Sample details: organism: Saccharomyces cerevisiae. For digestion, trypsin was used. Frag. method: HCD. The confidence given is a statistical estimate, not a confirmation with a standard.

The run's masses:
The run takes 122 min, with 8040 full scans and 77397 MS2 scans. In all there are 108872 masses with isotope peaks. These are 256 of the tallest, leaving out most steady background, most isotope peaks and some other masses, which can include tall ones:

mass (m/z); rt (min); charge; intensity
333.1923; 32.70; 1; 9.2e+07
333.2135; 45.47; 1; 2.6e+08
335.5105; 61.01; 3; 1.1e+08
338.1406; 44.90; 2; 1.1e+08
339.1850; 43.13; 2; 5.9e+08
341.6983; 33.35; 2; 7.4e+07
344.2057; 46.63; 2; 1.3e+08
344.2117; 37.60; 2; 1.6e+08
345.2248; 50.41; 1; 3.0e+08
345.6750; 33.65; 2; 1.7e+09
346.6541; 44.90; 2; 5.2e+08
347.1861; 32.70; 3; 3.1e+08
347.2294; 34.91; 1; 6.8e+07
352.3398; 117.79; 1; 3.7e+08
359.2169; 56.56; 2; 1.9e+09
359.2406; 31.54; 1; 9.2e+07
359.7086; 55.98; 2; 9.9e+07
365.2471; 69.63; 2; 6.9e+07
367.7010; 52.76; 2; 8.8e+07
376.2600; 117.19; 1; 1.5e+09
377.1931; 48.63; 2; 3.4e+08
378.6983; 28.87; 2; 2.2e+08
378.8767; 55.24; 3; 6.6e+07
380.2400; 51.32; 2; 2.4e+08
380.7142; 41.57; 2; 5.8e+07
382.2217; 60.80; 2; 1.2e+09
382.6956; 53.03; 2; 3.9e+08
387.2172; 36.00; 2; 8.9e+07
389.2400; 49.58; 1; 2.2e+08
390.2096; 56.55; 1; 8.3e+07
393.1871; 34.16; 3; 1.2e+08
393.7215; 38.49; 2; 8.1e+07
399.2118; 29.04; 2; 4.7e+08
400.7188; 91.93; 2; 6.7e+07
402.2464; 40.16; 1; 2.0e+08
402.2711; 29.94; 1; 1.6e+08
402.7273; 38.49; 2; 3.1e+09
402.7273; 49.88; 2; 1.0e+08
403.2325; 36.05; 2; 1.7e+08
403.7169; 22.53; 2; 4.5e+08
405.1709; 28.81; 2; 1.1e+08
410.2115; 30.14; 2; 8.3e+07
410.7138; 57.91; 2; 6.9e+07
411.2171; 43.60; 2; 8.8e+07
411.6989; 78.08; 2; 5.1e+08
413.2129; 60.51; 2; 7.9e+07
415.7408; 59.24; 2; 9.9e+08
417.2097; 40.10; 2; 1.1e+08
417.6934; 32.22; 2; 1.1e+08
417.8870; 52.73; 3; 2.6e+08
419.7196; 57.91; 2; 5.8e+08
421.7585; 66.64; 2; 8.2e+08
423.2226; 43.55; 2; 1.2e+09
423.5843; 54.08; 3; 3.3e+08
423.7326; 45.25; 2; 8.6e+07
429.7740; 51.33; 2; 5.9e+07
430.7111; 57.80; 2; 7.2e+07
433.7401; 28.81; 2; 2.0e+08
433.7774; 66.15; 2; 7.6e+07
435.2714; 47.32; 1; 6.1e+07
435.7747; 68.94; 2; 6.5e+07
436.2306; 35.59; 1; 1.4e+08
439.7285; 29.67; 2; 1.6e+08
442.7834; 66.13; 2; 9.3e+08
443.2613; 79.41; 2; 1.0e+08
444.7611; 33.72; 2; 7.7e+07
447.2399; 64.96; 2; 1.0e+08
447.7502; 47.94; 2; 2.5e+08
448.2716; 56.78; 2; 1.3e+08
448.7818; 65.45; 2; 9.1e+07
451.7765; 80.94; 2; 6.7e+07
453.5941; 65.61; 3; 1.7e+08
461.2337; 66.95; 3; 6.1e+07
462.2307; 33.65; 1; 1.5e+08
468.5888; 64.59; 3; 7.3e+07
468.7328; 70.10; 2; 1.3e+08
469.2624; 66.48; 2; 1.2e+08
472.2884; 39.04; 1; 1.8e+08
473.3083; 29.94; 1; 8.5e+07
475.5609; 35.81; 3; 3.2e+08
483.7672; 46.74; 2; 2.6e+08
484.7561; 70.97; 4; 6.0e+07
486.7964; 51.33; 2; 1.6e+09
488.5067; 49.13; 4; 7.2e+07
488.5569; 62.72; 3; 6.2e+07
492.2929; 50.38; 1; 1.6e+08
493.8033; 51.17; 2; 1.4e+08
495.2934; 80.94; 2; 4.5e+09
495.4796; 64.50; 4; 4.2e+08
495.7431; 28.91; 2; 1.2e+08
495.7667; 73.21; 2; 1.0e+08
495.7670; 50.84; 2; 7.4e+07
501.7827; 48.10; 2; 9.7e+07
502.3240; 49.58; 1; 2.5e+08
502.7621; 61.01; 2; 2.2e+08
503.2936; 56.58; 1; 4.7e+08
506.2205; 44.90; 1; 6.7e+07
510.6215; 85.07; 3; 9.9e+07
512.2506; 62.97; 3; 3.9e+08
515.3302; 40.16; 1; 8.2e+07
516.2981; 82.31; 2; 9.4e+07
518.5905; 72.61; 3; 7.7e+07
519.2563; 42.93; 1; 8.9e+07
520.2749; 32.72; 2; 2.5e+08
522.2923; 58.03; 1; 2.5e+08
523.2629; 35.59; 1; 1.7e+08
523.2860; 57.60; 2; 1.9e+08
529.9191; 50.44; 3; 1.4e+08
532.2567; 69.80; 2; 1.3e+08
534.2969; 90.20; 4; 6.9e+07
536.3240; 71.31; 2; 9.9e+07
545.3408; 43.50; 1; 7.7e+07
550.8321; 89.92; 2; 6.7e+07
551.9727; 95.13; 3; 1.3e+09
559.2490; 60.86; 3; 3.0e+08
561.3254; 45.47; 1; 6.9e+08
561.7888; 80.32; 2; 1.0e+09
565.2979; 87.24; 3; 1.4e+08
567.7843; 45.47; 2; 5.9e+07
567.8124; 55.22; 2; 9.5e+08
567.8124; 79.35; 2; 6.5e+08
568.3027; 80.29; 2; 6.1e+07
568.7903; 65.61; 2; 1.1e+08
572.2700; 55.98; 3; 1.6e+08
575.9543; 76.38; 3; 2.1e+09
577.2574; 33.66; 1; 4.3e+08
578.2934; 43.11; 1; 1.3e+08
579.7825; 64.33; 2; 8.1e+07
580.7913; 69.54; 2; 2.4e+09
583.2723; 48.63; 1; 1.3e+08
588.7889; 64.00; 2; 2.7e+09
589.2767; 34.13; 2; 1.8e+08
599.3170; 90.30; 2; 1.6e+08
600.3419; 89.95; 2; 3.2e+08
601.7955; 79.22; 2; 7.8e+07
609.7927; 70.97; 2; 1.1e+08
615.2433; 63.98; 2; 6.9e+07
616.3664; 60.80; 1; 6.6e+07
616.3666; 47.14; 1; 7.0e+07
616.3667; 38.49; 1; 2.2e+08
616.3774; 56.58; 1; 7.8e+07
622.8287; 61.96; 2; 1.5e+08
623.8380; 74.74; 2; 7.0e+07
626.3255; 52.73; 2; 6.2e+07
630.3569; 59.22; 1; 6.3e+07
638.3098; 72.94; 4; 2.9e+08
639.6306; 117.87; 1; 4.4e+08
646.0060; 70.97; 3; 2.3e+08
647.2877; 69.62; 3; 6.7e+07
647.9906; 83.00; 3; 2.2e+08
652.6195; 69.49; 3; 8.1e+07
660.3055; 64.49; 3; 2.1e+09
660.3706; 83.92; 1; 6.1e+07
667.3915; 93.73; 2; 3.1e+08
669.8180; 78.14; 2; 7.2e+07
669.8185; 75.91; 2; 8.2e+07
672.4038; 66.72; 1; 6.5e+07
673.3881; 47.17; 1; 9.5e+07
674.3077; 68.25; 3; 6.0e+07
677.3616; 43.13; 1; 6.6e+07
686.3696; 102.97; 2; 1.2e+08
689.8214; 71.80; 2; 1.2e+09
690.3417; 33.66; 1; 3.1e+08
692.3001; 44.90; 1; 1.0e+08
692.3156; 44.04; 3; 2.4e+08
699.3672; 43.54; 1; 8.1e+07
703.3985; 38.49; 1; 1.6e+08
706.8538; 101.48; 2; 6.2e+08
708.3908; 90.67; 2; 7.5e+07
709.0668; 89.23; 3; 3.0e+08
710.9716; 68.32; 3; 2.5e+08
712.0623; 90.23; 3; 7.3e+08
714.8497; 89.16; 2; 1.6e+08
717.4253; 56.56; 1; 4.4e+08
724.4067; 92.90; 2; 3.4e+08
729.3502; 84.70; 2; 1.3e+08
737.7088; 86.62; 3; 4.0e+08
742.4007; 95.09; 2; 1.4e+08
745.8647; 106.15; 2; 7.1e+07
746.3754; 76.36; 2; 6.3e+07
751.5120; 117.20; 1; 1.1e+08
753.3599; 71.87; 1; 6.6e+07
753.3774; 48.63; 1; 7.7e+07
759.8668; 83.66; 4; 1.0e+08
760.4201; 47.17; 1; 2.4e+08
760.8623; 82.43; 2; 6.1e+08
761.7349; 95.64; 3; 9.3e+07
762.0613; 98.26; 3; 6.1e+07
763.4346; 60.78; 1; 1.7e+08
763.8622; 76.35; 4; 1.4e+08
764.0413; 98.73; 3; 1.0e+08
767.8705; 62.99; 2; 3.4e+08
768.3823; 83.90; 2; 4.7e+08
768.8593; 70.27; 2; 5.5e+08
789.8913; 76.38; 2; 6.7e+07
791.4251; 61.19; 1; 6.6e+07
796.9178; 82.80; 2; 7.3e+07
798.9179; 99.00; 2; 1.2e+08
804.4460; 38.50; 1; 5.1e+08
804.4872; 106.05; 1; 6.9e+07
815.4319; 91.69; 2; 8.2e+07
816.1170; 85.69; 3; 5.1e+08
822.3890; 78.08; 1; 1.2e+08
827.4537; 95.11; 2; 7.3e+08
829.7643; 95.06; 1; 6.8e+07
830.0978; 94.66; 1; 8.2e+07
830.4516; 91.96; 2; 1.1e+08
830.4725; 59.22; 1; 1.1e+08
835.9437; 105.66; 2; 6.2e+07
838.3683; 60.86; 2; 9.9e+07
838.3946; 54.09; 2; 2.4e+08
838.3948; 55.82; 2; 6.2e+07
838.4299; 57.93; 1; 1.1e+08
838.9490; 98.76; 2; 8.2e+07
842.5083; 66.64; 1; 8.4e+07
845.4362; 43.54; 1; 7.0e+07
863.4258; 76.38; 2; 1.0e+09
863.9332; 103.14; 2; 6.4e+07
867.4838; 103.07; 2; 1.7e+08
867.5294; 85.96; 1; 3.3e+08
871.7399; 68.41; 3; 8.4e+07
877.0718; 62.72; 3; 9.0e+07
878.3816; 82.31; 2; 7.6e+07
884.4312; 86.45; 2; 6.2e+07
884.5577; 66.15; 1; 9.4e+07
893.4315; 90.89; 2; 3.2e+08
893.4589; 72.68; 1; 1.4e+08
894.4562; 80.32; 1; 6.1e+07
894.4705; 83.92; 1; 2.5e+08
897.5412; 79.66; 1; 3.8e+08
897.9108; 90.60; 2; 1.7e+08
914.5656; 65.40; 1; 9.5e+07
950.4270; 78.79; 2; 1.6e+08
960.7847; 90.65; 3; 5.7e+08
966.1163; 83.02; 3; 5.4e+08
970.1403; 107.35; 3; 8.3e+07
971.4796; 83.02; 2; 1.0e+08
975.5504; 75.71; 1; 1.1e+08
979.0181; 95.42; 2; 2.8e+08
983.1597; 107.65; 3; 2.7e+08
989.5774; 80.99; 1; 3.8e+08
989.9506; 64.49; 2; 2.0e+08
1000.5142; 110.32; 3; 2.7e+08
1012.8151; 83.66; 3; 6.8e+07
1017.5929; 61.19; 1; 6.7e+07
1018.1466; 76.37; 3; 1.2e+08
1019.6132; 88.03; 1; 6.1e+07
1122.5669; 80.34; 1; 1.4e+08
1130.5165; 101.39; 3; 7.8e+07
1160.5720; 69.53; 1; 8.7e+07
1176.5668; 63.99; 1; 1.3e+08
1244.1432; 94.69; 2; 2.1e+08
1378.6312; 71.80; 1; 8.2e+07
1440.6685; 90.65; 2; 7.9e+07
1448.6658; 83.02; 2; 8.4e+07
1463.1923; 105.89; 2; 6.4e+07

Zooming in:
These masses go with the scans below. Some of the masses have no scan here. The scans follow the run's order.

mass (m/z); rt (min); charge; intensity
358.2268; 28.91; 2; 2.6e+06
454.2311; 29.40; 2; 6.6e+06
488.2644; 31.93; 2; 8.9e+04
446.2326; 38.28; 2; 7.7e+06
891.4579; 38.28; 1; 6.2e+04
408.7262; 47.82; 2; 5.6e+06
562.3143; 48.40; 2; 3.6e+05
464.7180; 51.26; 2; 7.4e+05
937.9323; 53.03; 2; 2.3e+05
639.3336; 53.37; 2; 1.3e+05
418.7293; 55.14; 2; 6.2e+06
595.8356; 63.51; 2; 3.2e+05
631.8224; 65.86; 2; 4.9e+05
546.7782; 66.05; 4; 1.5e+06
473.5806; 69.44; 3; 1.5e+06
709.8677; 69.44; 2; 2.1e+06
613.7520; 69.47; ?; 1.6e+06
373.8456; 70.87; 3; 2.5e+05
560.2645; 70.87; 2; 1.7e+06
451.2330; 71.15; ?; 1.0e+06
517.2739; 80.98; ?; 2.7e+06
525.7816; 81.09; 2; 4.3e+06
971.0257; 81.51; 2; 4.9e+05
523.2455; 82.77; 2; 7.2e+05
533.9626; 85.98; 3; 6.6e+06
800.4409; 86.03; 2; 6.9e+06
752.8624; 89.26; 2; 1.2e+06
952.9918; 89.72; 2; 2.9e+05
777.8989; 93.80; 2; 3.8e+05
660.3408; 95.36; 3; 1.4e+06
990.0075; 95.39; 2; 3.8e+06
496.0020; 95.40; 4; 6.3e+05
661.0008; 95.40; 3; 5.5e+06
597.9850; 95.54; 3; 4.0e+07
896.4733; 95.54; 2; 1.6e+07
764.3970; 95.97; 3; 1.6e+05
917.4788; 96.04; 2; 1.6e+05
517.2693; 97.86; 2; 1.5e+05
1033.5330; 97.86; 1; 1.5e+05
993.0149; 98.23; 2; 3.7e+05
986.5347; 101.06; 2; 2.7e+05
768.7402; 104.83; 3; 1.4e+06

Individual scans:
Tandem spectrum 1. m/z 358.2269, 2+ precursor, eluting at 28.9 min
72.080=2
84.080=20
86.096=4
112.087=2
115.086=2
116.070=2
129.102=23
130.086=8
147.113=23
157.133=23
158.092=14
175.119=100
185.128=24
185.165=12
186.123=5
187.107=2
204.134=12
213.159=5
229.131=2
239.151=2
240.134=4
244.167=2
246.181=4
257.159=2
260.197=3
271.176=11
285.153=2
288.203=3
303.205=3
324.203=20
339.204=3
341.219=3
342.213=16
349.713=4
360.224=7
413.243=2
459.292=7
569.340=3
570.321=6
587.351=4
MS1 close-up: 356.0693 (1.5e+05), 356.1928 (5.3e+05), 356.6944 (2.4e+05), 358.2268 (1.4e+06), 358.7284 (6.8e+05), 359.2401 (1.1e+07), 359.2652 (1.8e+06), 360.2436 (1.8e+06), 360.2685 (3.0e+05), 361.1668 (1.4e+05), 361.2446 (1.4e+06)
Peaks accounted for: 72.08 (immonium V), 84.08 (immonium K-NH3), 129.10 (y1-H2O), 130.09 (y1-NH3), 147.11 (y1), 186.12 (y2-H2O), 187.11 (y2-NH3), 204.13 (y2), 239.15 (b2-H2O), 240.13 (b2-NH3), 257.16 (b2), 285.15 (int QVG), 303.21 (y3), 339.20 (b3-NH3), 342.21 (y4-H2O), 349.71 (parent-NH3²⁺), 360.22 (y4), 459.29 (y5), 569.34 (b6), 570.32 (y6-NH3), 587.35 (y6)
ID: KQVGVGK, very high, 99%

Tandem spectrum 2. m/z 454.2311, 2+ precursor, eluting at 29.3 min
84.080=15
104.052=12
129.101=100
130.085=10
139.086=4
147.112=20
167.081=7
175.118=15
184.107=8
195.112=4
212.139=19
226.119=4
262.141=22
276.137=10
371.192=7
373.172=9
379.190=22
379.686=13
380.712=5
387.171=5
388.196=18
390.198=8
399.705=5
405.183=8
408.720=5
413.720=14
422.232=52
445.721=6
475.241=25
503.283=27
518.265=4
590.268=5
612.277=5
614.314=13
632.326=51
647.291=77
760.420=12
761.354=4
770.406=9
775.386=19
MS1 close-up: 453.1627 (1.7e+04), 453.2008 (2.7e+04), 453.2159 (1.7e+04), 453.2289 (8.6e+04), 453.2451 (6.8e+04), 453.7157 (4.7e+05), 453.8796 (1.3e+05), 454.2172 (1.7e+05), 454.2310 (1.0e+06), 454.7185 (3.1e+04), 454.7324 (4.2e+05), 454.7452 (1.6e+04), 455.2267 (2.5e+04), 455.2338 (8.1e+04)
Peaks accounted for: 84.08 (immonium K-NH3), 104.05 (immonium M), 129.10 (y1-H2O), 130.09 (y1-NH3), 147.11 (y1), 212.14 (b2-CH4SO), 262.14 (y2), 276.14 (b2), 371.19 (int ELQ), 373.17 (y3-NH3), 380.71 (y6²⁺), 387.17 (b3-H2O), 390.20 (y3), 405.18 (b3), 422.23 (parent-CH4SO²⁺), 445.72 (parent-NH3²⁺), 503.28 (y4), 518.27 (b4), 614.31 (y5-H2O), 632.33 (y5), 760.42 (y6), 761.35 (b6)
ID: M[Oxidation]KELQDK, very high, 99%
Another precursor seems to contribute: MKGDYHR/2 at m/z 453.72, with 175.12 (y1), 475.24 (y3), 590.27 (y4), 647.29 (y5), 775.39 (y6)

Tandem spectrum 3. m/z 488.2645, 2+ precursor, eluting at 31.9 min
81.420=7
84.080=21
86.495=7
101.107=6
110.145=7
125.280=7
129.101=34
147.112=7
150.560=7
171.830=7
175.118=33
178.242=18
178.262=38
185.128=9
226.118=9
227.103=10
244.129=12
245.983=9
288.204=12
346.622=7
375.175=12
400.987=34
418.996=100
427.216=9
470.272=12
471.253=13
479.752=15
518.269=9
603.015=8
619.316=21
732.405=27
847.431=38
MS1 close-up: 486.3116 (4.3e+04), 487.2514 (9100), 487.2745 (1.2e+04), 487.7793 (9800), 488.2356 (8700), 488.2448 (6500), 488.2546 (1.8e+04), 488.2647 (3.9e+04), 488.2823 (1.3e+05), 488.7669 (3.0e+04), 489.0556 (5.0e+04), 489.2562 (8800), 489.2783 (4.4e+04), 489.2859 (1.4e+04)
Peaks accounted for: 84.08 (immonium K-NH3), 101.11 (a1), 175.12 (y1), 226.12 (b2-H2O), 227.10 (b2-NH3), 244.13 (b2), 479.75 (parent-NH3²⁺), 518.27 (y4), 619.32 (y5), 732.41 (y6), 847.43 (y7)
ID: KDLTTNQR, very high, 99%

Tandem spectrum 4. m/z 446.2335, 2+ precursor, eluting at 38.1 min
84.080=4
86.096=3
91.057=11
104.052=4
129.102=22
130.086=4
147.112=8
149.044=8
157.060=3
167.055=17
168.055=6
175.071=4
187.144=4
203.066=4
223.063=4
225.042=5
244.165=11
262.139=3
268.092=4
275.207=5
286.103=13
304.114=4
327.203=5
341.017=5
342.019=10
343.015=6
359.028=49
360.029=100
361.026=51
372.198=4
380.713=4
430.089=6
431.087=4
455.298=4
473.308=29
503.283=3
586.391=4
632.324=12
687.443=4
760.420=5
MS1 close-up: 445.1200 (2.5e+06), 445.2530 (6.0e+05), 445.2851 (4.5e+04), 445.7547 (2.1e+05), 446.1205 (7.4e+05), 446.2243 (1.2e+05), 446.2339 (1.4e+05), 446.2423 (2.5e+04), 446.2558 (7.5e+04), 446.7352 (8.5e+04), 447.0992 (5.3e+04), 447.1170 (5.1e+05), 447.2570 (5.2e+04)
Compared with scan 2, the neutral mass is about 16.00 Da lighter. Recurring here: that scan's y1, y2, y4, y5, y6 and y6²⁺.
Peaks accounted for: 84.08 (immonium K-NH3), 86.10 (immonium L/I), 104.05 (immonium M), 129.10 (y1-H2O), 130.09 (y1-NH3), 147.11 (y1), 262.14 (y2), 372.20 (y6-NH3²⁺), 380.71 (y6²⁺), 503.28 (y4), 632.32 (y5), 760.42 (y6)
ID: MKELQDK, high, 90%

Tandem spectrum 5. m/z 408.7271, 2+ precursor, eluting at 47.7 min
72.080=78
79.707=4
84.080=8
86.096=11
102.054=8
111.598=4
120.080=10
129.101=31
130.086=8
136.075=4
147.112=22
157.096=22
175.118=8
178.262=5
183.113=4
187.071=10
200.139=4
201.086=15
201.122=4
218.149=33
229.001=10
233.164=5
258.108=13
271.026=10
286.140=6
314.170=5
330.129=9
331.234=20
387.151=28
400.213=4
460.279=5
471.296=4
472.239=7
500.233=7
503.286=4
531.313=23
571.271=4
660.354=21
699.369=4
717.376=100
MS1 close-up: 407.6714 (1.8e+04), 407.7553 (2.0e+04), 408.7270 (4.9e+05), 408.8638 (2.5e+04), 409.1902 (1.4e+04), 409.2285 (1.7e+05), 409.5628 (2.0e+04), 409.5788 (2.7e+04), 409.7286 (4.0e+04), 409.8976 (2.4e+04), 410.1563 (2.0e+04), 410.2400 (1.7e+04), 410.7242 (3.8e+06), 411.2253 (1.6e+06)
Peaks accounted for: 72.08 (immonium V), 84.08 (immonium K-NH3), 86.10 (immonium L/I), 102.05 (immonium E), 129.10 (a2), 130.09 (y1-NH3), 147.11 (y1), 157.10 (b2), 187.07 (int GE), 200.14 (y2-H2O), 201.09 (int EA), 201.12 (y2-NH3), 218.15 (y2), 258.11 (int GEA), 286.14 (b3), 314.17 (int AEI), 330.13 (int EAE), 331.23 (y3), 387.15 (int GEAE), 400.21 (parent-NH3²⁺), 460.28 (y4), 531.31 (y5), 660.35 (y6), 699.37 (y7-H2O), 717.38 (y7)
ID: VGEAEIAK, very high, 99%

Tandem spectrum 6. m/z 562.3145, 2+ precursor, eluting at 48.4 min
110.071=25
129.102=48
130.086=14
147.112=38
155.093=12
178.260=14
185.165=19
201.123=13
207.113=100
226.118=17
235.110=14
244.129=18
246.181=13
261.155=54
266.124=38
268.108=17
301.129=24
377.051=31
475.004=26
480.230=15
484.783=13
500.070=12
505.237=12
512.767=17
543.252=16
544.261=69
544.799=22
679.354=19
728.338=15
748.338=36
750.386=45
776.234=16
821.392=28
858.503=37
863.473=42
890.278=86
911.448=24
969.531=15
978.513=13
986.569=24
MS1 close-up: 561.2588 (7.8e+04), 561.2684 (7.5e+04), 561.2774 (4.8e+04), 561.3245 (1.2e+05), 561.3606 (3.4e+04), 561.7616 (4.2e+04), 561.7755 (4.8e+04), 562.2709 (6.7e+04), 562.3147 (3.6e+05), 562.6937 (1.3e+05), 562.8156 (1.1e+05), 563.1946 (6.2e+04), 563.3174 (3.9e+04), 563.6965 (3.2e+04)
Peaks accounted for: 110.07 (immonium H), 129.10 (y1-H2O), 130.09 (y1-NH3), 147.11 (y1), 244.13 (y2-NH3), 261.16 (y2), 266.12 (b2), 484.78 (y9-H2O²⁺), 679.35 (b6), 750.39 (b7), 858.50 (y8), 863.47 (b8), 969.53 (y9-NH3), 986.57 (y9)
ID: HQQTIAAINK, very high, 99%

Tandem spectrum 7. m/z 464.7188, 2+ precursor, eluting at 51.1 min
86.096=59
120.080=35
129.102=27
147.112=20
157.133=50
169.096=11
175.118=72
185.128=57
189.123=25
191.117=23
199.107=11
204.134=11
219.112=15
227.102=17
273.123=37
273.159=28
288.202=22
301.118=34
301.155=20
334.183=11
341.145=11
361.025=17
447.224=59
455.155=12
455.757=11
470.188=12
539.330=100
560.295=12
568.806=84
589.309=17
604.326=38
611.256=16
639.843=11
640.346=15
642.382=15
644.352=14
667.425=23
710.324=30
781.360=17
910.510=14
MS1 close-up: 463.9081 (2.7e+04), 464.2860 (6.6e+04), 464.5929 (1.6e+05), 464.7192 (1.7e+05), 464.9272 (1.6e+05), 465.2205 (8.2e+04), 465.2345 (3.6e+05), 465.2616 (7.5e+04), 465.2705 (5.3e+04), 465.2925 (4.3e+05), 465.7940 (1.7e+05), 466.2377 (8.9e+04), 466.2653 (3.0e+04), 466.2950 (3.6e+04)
Peaks accounted for: no ion series assigned
ID: none found

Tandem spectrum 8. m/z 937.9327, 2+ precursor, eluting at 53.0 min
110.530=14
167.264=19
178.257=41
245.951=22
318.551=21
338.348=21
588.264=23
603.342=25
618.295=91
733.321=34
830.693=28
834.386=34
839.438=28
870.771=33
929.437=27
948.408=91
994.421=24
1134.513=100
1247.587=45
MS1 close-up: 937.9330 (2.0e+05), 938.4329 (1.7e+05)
Peaks accounted for: 618.30 (y7), 733.32 (y8), 948.41 (y10), 1134.51 (y12), 1247.59 (y13)
ID: TPSNNNISVNTN[Deamidated]GGSNAGR, high, 90%

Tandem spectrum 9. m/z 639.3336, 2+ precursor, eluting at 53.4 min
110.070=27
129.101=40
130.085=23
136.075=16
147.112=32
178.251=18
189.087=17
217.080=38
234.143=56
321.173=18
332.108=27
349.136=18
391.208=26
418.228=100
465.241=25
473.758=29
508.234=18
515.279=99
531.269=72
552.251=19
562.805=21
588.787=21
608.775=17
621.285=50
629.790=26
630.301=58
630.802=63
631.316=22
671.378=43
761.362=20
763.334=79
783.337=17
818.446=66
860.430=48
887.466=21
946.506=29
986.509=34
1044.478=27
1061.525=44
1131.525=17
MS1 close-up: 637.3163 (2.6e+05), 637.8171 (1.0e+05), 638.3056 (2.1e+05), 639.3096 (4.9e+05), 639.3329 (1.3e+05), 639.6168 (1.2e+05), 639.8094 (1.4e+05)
Peaks accounted for: 110.07 (immonium H), 129.10 (y1-H2O), 130.09 (y1-NH3), 147.11 (y1), 234.14 (y2), 321.17 (y3), 391.21 (b4), 418.23 (y4), 630.30 (b6-NH3), 761.36 (b8), 860.43 (b9), 887.47 (y9), 986.51 (y10), 1131.53 (b12)
ID: PGHVQQGGVPSSK, very high, 99%

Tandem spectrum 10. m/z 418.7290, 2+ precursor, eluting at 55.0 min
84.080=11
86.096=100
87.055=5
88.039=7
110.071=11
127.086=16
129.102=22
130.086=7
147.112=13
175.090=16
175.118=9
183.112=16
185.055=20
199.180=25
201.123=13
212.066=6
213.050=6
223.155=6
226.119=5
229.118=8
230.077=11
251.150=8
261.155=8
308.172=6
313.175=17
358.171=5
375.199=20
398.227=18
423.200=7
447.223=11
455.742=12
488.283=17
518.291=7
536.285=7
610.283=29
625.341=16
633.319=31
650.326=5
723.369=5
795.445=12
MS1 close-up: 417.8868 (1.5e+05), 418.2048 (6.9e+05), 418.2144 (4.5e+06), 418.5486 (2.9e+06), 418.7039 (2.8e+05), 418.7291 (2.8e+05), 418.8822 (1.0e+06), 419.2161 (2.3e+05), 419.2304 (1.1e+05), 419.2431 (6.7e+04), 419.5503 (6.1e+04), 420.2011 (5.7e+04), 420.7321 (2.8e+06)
Peaks accounted for: 84.08 (immonium K-NH3), 86.10 (immonium L/I), 87.06 (immonium N), 129.10 (y1-H2O), 130.09 (y1-NH3), 147.11 (y1), 199.18 (a2), 447.22 (y4), 610.28 (y5), 723.37 (y6)
ID: LIYGNEK, high, 85%; else something unlisted, very low, 15%

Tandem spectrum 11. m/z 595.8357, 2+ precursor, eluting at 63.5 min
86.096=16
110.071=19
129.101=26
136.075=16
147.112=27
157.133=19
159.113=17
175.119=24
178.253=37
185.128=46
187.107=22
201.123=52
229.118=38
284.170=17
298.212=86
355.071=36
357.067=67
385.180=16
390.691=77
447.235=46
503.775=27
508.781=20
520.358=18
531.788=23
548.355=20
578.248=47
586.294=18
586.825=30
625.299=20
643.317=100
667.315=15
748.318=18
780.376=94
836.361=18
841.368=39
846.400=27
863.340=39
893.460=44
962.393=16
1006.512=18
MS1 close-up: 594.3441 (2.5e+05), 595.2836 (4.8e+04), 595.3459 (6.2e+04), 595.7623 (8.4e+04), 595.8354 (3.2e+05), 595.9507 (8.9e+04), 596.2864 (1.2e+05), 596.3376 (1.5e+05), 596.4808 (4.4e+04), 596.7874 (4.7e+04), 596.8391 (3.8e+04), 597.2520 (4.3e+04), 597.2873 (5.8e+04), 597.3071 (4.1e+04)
Peaks accounted for: 86.10 (immonium L/I), 110.07 (immonium H), 129.10 (y1-H2O), 147.11 (y1), 157.13 (a2), 185.13 (b2), 284.17 (y2), 298.21 (b3), 390.69 (y7²⁺), 447.24 (y8²⁺), 503.78 (y9²⁺), 520.36 (a5), 548.36 (b5), 586.29 (y5), 586.83 (parent-H2O²⁺), 625.30 (y6-H2O), 643.32 (y6), 780.38 (y7), 893.46 (y8)
ID: ALLLHGSQSHK, very high, 99%

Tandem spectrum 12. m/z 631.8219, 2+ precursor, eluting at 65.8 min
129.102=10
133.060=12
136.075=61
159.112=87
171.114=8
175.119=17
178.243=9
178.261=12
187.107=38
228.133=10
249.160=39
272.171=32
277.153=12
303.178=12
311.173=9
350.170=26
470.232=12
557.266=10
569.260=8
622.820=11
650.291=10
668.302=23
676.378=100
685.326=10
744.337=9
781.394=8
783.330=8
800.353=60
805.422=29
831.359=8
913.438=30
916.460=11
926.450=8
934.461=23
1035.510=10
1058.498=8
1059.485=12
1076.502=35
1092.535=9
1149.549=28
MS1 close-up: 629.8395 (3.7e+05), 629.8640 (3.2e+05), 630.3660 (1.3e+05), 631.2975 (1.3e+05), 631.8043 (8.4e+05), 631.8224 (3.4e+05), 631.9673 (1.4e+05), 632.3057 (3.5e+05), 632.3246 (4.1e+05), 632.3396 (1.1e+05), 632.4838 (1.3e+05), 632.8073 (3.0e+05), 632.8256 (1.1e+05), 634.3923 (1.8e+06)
Peaks accounted for: 136.08 (immonium Y), 171.11 (b2), 175.12 (y1), 228.13 (b3), 303.18 (y2), 311.17 (b4-H2O), 569.26 (b6-H2O), 622.82 (parent-H2O²⁺), 676.38 (y5), 805.42 (y6), 916.46 (y7-H2O), 934.46 (y7), 1035.51 (y8), 1092.54 (y9), 1149.55 (y10)
ID: LGGTEEPYIQR, very high, 99%

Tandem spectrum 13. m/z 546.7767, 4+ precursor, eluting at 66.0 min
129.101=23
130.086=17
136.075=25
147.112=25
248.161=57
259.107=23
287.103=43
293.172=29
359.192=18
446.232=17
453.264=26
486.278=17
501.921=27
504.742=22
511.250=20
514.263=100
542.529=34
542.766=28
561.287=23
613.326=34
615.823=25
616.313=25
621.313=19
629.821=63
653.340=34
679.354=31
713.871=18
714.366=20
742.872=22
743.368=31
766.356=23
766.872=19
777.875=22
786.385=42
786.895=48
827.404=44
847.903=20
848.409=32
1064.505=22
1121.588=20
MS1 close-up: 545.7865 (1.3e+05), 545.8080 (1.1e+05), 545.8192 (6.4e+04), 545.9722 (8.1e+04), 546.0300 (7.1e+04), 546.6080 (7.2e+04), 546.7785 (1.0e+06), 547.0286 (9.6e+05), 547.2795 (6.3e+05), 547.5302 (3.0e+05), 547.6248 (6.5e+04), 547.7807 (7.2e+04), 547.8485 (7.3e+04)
Peaks accounted for: 129.10 (y1-H2O), 130.09 (y1-NH3), 136.08 (immonium Y), 147.11 (y1), 248.16 (y2), 359.19 (y3-H2O), 504.74 (b9²⁺), 511.25 (b13³⁺), 514.26 (b4), 542.53 (parent-NH3⁴⁺), 561.29 (b10²⁺), 613.33 (b5), 621.31 (b11-NH3²⁺), 629.82 (b11²⁺), 653.34 (y5), 679.35 (b12²⁺), 714.37 (y11²⁺), 742.87 (y12²⁺), 743.37 (y12²⁺ 13C), 777.88 (y13-NH3²⁺), 786.39 (y13²⁺), 827.40 (y6), 847.90 (b14²⁺), 848.41 (b14²⁺ 13C), 1121.59 (b10)
ID: LRDEVSGNHLHVC[+71.0371]YIETK, high, 90%

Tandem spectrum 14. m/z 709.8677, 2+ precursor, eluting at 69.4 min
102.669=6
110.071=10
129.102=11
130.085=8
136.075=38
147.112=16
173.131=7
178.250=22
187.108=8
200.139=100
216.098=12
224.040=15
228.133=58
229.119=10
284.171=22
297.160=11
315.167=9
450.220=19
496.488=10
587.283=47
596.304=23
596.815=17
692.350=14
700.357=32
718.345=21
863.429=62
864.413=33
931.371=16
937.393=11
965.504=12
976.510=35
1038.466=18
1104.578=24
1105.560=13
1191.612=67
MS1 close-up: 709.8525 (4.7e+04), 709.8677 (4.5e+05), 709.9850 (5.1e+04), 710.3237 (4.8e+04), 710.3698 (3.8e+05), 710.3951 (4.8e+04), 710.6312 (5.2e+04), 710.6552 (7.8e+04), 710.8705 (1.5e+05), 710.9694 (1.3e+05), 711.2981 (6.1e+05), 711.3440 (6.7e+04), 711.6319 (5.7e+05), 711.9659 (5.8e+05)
Peaks accounted for: 110.07 (immonium H), 129.10 (y1-H2O), 130.09 (y1-NH3), 136.08 (immonium Y), 147.11 (y1), 200.14 (a2), 216.10 (int SQ), 228.13 (b2), 297.16 (b3-H2O), 315.17 (b3), 450.22 (y4), 587.28 (y5), 596.30 (y10²⁺), 700.36 (y6), 863.43 (y7), 976.51 (y8), 1104.58 (y9), 1191.61 (y10)
ID: NLSQIYLHSSEK, very high, 99%

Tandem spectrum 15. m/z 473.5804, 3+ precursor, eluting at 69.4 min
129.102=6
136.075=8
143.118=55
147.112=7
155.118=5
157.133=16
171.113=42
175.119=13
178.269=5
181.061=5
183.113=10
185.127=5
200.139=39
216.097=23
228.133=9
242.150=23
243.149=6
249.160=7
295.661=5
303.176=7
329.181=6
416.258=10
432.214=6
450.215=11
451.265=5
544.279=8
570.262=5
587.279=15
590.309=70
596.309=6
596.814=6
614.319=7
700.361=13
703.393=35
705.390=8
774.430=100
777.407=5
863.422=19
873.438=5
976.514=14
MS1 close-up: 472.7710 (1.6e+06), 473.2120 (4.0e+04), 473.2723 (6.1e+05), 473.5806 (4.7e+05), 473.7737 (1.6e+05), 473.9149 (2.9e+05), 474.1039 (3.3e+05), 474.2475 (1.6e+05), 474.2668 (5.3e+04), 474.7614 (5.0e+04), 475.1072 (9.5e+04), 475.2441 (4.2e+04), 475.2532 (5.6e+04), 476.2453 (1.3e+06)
Same neutral mass as scan 14, in a different charge state and at about the same time. Shared peaks include scan 14's b2, y1, y4, y5, y6, y7, y8 and y10²⁺.
Peaks accounted for: 129.10 (y1-H2O), 136.08 (immonium Y), 147.11 (y1), 200.14 (a2), 228.13 (b2), 329.18 (int LSQ), 432.21 (y7²⁺), 450.22 (y4), 544.28 (y9-NH3²⁺), 587.28 (y5), 596.31 (y10²⁺), 596.81 (y10²⁺ 13C), 700.36 (y6), 863.42 (y7), 976.51 (y8)
ID: NLSQIYLHSSEK, very high, 99%

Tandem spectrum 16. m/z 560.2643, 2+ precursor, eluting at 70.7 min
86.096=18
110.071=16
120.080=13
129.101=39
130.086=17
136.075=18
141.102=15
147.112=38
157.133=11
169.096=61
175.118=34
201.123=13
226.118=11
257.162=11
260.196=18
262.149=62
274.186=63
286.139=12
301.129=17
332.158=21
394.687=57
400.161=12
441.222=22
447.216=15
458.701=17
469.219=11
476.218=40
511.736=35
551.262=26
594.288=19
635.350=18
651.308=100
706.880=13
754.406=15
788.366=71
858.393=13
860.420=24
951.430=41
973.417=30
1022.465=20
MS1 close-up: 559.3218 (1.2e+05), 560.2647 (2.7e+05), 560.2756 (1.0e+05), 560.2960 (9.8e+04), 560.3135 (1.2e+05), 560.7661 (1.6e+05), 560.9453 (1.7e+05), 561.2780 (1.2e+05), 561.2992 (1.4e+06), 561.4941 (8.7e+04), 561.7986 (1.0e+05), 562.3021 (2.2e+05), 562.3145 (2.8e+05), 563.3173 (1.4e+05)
Peaks accounted for: 110.07 (immonium H), 120.08 (immonium F), 129.10 (y1-H2O), 130.09 (y1-NH3), 136.08 (immonium Y), 141.10 (a2), 147.11 (y1), 169.10 (b2), 301.13 (int YH), 332.16 (b3), 394.69 (y8²⁺), 441.22 (a4), 447.22 (y5), 469.22 (b4), 476.22 (y9²⁺), 511.74 (y10²⁺), 551.26 (parent-H2O²⁺), 594.29 (y6), 651.31 (y7), 788.37 (y8), 858.39 (b9), 951.43 (y9), 973.42 (b10), 1022.47 (y10)
ID: PAYHGFGGADK, very high, 99%

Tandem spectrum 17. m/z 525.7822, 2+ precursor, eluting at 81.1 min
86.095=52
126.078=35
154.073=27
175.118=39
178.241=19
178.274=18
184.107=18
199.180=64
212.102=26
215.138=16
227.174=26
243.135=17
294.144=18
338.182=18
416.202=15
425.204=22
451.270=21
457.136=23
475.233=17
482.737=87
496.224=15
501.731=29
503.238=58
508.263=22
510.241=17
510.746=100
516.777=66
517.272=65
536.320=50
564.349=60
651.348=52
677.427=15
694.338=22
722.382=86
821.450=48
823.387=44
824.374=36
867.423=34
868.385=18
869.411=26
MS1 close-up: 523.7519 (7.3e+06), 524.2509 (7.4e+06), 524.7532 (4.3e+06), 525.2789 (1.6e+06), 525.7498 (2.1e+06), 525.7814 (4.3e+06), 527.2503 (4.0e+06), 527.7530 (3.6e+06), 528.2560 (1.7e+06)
Peaks accounted for: 86.10 (immonium L/I), 175.12 (y1), 212.10 (b2-H2O), 516.78 (parent-H2O²⁺), 517.27 (parent-NH3²⁺), 536.32 (y4), 651.35 (y5), 722.38 (y6), 821.45 (y7)
ID: QTVADFITR, very high, 99%

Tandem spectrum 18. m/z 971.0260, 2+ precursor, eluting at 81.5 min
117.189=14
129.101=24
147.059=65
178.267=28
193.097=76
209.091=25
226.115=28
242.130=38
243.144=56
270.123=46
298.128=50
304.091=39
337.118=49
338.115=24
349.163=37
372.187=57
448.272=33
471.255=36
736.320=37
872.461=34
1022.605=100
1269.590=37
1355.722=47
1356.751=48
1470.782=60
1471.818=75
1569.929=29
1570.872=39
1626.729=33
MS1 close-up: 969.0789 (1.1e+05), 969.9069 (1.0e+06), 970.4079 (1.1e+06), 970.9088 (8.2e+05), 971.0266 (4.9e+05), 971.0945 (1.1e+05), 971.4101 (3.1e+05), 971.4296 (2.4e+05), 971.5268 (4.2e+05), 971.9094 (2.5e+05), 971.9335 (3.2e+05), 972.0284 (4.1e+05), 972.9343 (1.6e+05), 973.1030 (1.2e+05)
Peaks accounted for: 129.10 (y1-H2O), 226.12 (b2-NH3), 243.14 (b2), 349.16 (int PNH), 372.19 (b3), 448.27 (y4), 471.26 (b4), 1022.61 (y9), 1470.78 (y13)
ID: NKEVN[Deamidated]GYIPNHLISLTK, moderate, 65%; else NKEVNGYIPN[Deamidated]HLISLTK, very low, 10%; else something unlisted, very low, 25%

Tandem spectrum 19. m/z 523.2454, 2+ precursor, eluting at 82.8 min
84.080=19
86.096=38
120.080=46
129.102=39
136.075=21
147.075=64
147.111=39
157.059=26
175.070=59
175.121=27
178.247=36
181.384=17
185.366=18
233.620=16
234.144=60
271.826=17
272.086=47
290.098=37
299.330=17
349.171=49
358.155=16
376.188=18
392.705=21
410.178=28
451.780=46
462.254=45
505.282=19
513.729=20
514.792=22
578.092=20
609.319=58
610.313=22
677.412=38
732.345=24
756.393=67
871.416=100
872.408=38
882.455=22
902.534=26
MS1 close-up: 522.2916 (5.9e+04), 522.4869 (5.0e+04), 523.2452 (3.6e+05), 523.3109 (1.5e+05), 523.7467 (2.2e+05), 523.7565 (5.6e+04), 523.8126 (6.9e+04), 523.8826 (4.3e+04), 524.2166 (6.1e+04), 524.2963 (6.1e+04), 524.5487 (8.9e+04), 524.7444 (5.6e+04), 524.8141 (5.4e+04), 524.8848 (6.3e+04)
Peaks accounted for: 84.08 (immonium K-NH3), 86.10 (immonium L/I), 120.08 (immonium F), 129.10 (y1-H2O), 147.08 (a2), 147.11 (y1), 157.06 (b2-H2O), 175.07 (b2), 234.14 (y2), 272.09 (b3-H2O), 290.10 (b3), 349.17 (y3), 462.25 (y4), 609.32 (y5), 756.39 (y6), 871.42 (y7)
ID: SSDFFLDSK, very high, 99%

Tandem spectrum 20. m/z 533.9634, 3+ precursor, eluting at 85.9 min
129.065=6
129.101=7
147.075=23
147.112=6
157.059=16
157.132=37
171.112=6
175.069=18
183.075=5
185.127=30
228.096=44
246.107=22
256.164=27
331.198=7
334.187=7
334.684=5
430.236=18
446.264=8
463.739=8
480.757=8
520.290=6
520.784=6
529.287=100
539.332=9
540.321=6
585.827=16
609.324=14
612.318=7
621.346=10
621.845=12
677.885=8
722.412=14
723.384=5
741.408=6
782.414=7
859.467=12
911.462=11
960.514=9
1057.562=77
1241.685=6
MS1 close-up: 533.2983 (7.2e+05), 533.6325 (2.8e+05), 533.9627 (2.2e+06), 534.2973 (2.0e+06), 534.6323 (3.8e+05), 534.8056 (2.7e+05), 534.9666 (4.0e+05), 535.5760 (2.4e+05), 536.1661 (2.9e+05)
Peaks accounted for: 129.10 (y1-H2O), 147.08 (a2), 147.11 (y1), 157.06 (b2-H2O), 157.13 (int AI-CO), 171.11 (int GL), 175.07 (b2), 185.13 (int AI), 228.10 (b3-H2O), 246.11 (b3), 256.16 (int AIA), 430.24 (b5), 446.26 (y4), 480.76 (y8²⁺), 520.29 (y9-H2O²⁺), 529.29 (y9²⁺), 585.83 (y10²⁺), 609.32 (y5), 621.35 (y11²⁺), 621.85 (y11²⁺ 13C), 677.89 (y12²⁺), 722.41 (y6), 741.41 (b8), 859.47 (y7), 960.51 (y8), 1057.56 (y9), 1241.69 (y11)
ID: SSAIAIPTHLYGLEK, very high, 99%

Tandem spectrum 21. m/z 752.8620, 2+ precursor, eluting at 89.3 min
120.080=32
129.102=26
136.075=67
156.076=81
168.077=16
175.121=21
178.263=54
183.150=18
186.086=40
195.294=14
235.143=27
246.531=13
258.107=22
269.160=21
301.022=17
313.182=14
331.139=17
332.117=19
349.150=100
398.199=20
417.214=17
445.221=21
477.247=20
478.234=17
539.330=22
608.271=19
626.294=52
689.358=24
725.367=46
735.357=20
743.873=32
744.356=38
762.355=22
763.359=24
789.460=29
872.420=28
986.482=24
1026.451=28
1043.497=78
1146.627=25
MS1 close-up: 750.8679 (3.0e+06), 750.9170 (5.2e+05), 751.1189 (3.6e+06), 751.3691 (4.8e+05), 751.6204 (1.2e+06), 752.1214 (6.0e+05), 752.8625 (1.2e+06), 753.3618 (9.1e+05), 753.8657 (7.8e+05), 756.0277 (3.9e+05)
Peaks accounted for: 120.08 (immonium F), 136.08 (immonium Y), 156.08 (y1), 168.08 (b2-H2O), 186.09 (b2), 269.16 (y2), 331.14 (b3-H2O), 349.15 (b3), 398.20 (y3), 608.27 (y5-H2O), 626.29 (y5), 725.37 (y6), 744.36 (parent-NH3²⁺), 762.36 (b7-H2O), 872.42 (y7), 986.48 (y8), 1026.45 (y9-NH3), 1043.50 (y9)
ID: QGYLGNFVNNEIH, very high, 99%

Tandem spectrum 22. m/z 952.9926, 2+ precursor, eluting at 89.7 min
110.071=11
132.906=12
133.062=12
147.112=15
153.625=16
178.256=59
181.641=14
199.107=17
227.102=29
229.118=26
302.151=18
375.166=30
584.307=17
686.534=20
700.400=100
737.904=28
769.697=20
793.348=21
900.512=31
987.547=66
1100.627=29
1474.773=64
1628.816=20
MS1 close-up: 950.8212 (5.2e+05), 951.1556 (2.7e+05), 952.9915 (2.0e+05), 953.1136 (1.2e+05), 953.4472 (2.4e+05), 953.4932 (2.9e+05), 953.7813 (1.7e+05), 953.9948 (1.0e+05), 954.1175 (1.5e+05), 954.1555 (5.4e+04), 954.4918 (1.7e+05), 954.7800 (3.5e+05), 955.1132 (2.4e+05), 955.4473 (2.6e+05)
Peaks accounted for: 147.11 (y1), 199.11 (int PE-CO), 227.10 (int PE), 302.15 (b3), 375.17 (int PNY), 700.40 (y6), 737.90 (y13²⁺), 900.51 (y8), 987.55 (y9), 1100.63 (y10), 1474.77 (y13)
ID: FGPEPNYISSLPNQTLK, high, 90%

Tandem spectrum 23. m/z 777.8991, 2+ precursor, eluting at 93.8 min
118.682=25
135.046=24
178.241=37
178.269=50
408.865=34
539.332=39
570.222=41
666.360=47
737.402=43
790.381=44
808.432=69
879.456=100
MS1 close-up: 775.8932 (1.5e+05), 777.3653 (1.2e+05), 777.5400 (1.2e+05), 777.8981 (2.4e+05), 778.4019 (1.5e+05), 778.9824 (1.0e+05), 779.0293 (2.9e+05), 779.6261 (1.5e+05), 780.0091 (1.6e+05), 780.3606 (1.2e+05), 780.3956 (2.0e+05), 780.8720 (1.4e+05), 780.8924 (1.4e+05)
Peaks accounted for: 666.36 (y6), 737.40 (y7), 808.43 (y8), 879.46 (y9)
ID: IGSGFDVAAAAYGSIR, high, 90%

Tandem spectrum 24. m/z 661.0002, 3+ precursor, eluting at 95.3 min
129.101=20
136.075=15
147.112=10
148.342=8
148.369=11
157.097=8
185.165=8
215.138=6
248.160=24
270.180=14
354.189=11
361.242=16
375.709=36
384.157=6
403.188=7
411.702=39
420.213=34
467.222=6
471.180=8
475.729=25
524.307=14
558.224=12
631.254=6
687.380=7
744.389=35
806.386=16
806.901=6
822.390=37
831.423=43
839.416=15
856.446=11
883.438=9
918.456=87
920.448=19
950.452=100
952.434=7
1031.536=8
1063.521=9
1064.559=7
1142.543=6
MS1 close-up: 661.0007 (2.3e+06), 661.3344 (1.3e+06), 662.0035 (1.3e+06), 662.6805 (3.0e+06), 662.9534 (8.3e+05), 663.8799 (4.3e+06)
Peaks accounted for: 129.10 (a2), 136.08 (immonium Y), 147.11 (y1), 157.10 (b2), 215.14 (int IT), 248.16 (y2), 270.18 (b3), 361.24 (y3), 384.16 (int GYY), 524.31 (y4), 744.39 (y6), 822.39 (b8), 831.42 (y7), 918.46 (y8), 950.45 (b9), 1031.54 (y9)
ID: GVLVSLNDQISSGYYITK and an aluminium ion in place of three protons (+23.958 Da), position not fixed by the fragments, high, 90%

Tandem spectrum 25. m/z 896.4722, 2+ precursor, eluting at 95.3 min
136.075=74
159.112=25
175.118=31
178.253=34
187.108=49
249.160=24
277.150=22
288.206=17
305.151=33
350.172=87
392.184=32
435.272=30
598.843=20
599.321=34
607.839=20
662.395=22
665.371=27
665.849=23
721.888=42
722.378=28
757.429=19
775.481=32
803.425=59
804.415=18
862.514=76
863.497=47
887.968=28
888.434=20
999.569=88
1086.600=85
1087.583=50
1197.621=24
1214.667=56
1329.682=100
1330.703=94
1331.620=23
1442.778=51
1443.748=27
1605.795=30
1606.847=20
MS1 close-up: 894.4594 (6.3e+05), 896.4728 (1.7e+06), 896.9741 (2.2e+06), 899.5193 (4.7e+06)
Peaks accounted for: 136.08 (immonium Y), 159.11 (a2), 175.12 (y1), 187.11 (b2), 288.21 (y2), 350.17 (b3), 392.18 (int YID), 435.27 (y3), 599.32 (y10-NH3²⁺), 607.84 (y10²⁺), 662.40 (y5), 721.89 (y12²⁺), 775.48 (y6), 803.43 (y13²⁺), 862.51 (y7), 887.97 (parent-NH3²⁺), 999.57 (y8), 1086.60 (y9), 1197.62 (y10-NH3), 1214.67 (y10), 1329.68 (y11), 1442.78 (y12)
ID: SVYIDQSHSLNLFLR, very high, 99%

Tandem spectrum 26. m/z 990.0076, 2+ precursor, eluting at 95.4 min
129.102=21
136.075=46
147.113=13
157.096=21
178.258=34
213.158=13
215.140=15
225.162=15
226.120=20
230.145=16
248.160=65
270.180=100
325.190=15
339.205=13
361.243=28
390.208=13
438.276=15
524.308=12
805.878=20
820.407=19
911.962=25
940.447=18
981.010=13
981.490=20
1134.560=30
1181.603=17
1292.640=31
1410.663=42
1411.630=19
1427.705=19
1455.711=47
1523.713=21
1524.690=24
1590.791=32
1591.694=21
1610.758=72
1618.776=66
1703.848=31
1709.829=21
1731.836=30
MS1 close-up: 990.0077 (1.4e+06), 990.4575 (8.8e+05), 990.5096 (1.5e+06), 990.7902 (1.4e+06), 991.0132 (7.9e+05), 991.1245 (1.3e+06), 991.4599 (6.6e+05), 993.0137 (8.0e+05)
Relative to scan 24, the neutral mass is about 1.98 Da lighter. Recurring here: that scan's b2, b3, y1, y2, y3 and y4. Moved by the same mass: scan 24's b8 to 820.41.
Peaks accounted for: 129.10 (a2), 136.08 (immonium Y), 147.11 (y1), 157.10 (b2), 213.16 (int VL), 215.14 (int IT), 248.16 (y2), 270.18 (b3), 361.24 (y3), 438.28 (b5-H2O), 524.31 (y4), 805.88 (y14²⁺), 820.41 (b8), 911.96 (y16²⁺), 981.01 (parent-H2O²⁺), 981.49 (parent-NH3²⁺), 1292.64 (b13), 1410.66 (y12), 1427.71 (a14), 1455.71 (b14), 1523.71 (y13), 1610.76 (y14), 1618.78 (b15), 1703.85 (a16), 1709.83 (y15), 1731.84 (b16)
ID: GVLVSLNDQISSGYYITK + a sodium ion in place of a proton (+21.982 Da) (site open), high, 90%

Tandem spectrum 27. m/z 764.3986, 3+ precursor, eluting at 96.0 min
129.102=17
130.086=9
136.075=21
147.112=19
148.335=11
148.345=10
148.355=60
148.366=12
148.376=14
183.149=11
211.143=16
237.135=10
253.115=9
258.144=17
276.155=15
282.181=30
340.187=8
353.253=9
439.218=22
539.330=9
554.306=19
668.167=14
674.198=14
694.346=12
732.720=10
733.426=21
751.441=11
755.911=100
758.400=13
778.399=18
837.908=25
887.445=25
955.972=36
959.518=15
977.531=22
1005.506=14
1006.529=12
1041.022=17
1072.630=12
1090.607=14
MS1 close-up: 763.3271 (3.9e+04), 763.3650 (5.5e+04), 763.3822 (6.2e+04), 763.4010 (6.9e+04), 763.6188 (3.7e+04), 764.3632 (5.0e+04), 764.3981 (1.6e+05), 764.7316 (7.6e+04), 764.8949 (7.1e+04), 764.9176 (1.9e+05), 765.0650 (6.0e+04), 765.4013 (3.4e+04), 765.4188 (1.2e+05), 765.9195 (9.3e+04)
Peaks accounted for: 129.10 (y1-H2O), 130.09 (y1-NH3), 147.11 (y1), 183.15 (a2), 211.14 (b2), 258.14 (y2-H2O), 276.16 (y2), 282.18 (b3), 694.35 (y19³⁺), 758.40 (parent-H2O³⁺), 837.91 (y15²⁺), 887.45 (y16²⁺), 955.97 (y17²⁺), 1005.51 (y18²⁺), 1041.02 (y19²⁺)
ID: PLAVHVVNVLGGREEDGWSEK, high, 90%

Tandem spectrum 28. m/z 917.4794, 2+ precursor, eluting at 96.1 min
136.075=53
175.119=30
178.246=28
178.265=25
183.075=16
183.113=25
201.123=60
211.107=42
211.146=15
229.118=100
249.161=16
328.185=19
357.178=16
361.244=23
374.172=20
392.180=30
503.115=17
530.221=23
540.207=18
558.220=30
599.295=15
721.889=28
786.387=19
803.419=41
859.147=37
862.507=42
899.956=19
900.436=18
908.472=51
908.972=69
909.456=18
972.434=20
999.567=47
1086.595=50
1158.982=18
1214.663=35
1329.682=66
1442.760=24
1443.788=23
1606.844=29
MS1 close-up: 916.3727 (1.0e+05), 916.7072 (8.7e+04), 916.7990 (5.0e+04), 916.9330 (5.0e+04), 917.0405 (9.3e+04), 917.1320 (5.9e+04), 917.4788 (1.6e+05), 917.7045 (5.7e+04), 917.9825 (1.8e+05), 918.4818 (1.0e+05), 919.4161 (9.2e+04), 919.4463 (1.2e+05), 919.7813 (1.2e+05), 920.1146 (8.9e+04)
Relative to scan 25, this peptide measures about 42.01 Da heavier. The peaks in common include that scan's y7, y8, y9, y10, y11, y12, y12²⁺ and y13²⁺. Moved by the same mass: scan 25's b2 to 229.12, b3 to 392.18.
Peaks accounted for: 136.08 (immonium Y), 175.12 (y1), 201.12 (a2), 211.11 (b2-H2O), 229.12 (b2), 357.18 (int IDQ), 374.17 (b3-H2O), 392.18 (b3), 721.89 (y12²⁺), 803.42 (y13²⁺), 862.51 (y7), 908.47 (parent-H2O²⁺), 908.97 (parent-NH3²⁺), 972.43 (b8), 999.57 (y8), 1086.60 (y9), 1214.66 (y10), 1329.68 (y11), 1442.76 (y12)
ID: [Acetyl]-SVYIDQSHSLNLFLR, low, 60%; else something unlisted, low, 40%

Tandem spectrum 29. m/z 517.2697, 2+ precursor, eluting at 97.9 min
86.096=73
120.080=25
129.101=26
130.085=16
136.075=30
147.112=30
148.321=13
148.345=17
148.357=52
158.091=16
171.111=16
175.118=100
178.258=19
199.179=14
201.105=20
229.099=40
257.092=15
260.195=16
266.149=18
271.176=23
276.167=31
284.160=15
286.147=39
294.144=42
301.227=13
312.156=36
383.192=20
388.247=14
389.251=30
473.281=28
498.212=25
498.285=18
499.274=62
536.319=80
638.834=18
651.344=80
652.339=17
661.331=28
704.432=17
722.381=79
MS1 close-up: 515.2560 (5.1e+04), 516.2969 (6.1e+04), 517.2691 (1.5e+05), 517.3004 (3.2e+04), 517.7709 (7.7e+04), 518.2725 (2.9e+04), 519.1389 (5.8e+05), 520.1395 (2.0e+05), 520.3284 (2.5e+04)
Compared with scan 17, this peptide measures about 17.03 Da lighter. Recurring here: that scan's y1, y4, y5 and y6.
Peaks accounted for: 86.10 (immonium L/I), 120.08 (immonium F), 158.09 (y1-NH3), 171.11 (int VA), 175.12 (y1), 276.17 (y2), 284.16 (a3), 294.14 (b3-H2O), 312.16 (b3), 383.19 (b4), 389.25 (y3), 498.21 (b5), 536.32 (y4), 651.34 (y5), 722.38 (y6)
ID: [Gln->pyro-Glu]-QTVADFITR, very high, 99%

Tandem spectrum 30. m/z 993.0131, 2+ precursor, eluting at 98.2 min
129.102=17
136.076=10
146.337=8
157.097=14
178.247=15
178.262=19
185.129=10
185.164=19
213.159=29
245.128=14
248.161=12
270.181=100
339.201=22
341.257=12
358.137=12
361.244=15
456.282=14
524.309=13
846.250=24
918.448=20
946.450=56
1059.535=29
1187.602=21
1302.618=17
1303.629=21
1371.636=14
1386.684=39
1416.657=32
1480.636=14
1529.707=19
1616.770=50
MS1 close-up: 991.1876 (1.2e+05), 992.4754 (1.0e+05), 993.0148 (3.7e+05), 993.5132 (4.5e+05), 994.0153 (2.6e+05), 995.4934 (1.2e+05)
Peaks accounted for: 129.10 (a2), 136.08 (immonium Y), 157.10 (b2), 185.16 (int VL-CO), 213.16 (int VL), 248.16 (y2), 270.18 (b3), 358.14 (int NDQ), 361.24 (y3), 456.28 (b5), 524.31 (y4), 946.45 (y8), 1059.54 (y9), 1187.60 (y10), 1302.62 (y11), 1303.63 (y11 13C), 1416.66 (y12), 1616.77 (y14)
ID: GVLVSLNDQIS[Formyl]SGYYITK, low, 45%; else GVLVSLNDQISS[Formyl]GYYITK, low, 45%; else something unlisted, very low, 10%
Positional isomers that this scan does not fully resolve.

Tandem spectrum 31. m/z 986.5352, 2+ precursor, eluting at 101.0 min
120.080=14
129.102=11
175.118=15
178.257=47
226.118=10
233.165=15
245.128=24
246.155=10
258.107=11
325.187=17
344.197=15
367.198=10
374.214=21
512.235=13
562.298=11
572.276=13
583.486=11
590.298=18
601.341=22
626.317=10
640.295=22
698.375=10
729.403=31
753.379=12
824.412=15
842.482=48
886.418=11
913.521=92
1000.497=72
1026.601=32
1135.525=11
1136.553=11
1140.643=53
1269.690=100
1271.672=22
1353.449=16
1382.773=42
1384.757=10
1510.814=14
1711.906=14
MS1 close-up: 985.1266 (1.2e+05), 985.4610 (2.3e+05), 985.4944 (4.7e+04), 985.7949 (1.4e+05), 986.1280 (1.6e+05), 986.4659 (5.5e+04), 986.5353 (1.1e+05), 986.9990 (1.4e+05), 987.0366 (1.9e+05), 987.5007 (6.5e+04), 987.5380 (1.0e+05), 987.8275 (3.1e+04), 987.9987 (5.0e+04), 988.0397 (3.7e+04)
Peaks accounted for: 120.08 (immonium F), 175.12 (y1), 233.17 (a2), 246.16 (y2), 374.21 (y3), 562.30 (a6), 572.28 (b6-H2O), 590.30 (b6), 601.34 (y5), 729.40 (y6), 842.48 (y7), 913.52 (y8), 1026.60 (y9), 1140.64 (y10), 1269.69 (y11), 1382.77 (y12), 1711.91 (y16)
ID: IFGGSQIENLALQNIQAR, very high, 99%

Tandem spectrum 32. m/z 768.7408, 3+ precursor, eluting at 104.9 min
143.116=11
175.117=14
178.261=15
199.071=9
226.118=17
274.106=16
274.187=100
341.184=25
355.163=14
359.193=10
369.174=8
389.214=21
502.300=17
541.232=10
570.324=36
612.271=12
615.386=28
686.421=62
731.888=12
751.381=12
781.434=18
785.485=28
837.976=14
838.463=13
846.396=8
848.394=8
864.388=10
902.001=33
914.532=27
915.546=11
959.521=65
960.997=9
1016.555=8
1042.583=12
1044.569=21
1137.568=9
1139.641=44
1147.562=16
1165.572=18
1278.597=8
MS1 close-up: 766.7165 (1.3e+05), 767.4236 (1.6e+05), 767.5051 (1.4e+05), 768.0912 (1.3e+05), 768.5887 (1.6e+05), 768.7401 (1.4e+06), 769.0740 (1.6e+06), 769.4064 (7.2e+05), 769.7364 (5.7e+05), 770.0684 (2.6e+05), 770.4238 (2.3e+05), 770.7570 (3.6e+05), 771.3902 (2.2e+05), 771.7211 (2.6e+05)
Peaks accounted for: no ion series assigned
ID: unknown

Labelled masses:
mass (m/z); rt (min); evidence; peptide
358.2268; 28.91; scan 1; KQVGVGK
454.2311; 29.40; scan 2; M[Oxidation]KELQDK
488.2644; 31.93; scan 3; KDLTTNQR
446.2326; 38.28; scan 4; MKELQDK
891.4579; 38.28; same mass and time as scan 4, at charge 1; MKELQDK
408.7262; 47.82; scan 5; VGEAEIAK
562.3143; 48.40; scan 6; HQQTIAAINK
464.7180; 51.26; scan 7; not assigned
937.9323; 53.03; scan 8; TPSNNNISVNTN[Deamidated]GGSNAGR
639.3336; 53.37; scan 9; PGHVQQGGVPSSK
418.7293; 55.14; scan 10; LIYGNEK
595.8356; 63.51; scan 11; ALLLHGSQSHK
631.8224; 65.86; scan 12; LGGTEEPYIQR
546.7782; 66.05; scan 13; LRDEVSGNHLHVC[+71.0371]YIETK
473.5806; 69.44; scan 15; NLSQIYLHSSEK
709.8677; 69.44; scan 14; NLSQIYLHSSEK
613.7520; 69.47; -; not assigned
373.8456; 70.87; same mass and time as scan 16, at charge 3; PAYHGFGGADK
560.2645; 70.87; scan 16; PAYHGFGGADK
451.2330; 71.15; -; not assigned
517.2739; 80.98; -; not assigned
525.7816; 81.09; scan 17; QTVADFITR
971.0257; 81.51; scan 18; NKEVN[Deamidated]GYIPNHLISLTK (uncertain)
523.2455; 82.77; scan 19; SSDFFLDSK
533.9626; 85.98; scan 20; SSAIAIPTHLYGLEK
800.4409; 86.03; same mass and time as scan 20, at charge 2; SSAIAIPTHLYGLEK
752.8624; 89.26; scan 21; QGYLGNFVNNEIH
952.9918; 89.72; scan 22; FGPEPNYISSLPNQTLK
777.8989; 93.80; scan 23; IGSGFDVAAAAYGSIR
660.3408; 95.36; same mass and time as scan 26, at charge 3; GVLVSLNDQISSGYYITK with a sodium ion in place of a proton (+21.982 Da) (unlocalised)
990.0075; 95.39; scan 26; GVLVSLNDQISSGYYITK with a sodium ion in place of a proton (+21.982 Da); the site is not settled
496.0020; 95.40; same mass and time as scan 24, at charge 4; GVLVSLNDQISSGYYITK, carrying an aluminium ion in place of three protons (+23.958 Da) at an undetermined site
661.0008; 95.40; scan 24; GVLVSLNDQISSGYYITK plus an aluminium ion in place of three protons (+23.958 Da), site not determined
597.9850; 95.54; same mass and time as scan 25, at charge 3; SVYIDQSHSLNLFLR
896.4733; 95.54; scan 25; SVYIDQSHSLNLFLR
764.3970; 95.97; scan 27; PLAVHVVNVLGGREEDGWSEK
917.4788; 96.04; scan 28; [Acetyl]-SVYIDQSHSLNLFLR (uncertain)
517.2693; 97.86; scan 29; [Gln->pyro-Glu]-QTVADFITR
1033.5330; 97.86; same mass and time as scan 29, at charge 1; [Gln->pyro-Glu]-QTVADFITR
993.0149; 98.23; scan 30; GVLVSLNDQIS[Formyl]SGYYITK (site uncertain)
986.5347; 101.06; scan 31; IFGGSQIENLALQNIQAR
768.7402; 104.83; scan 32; not assigned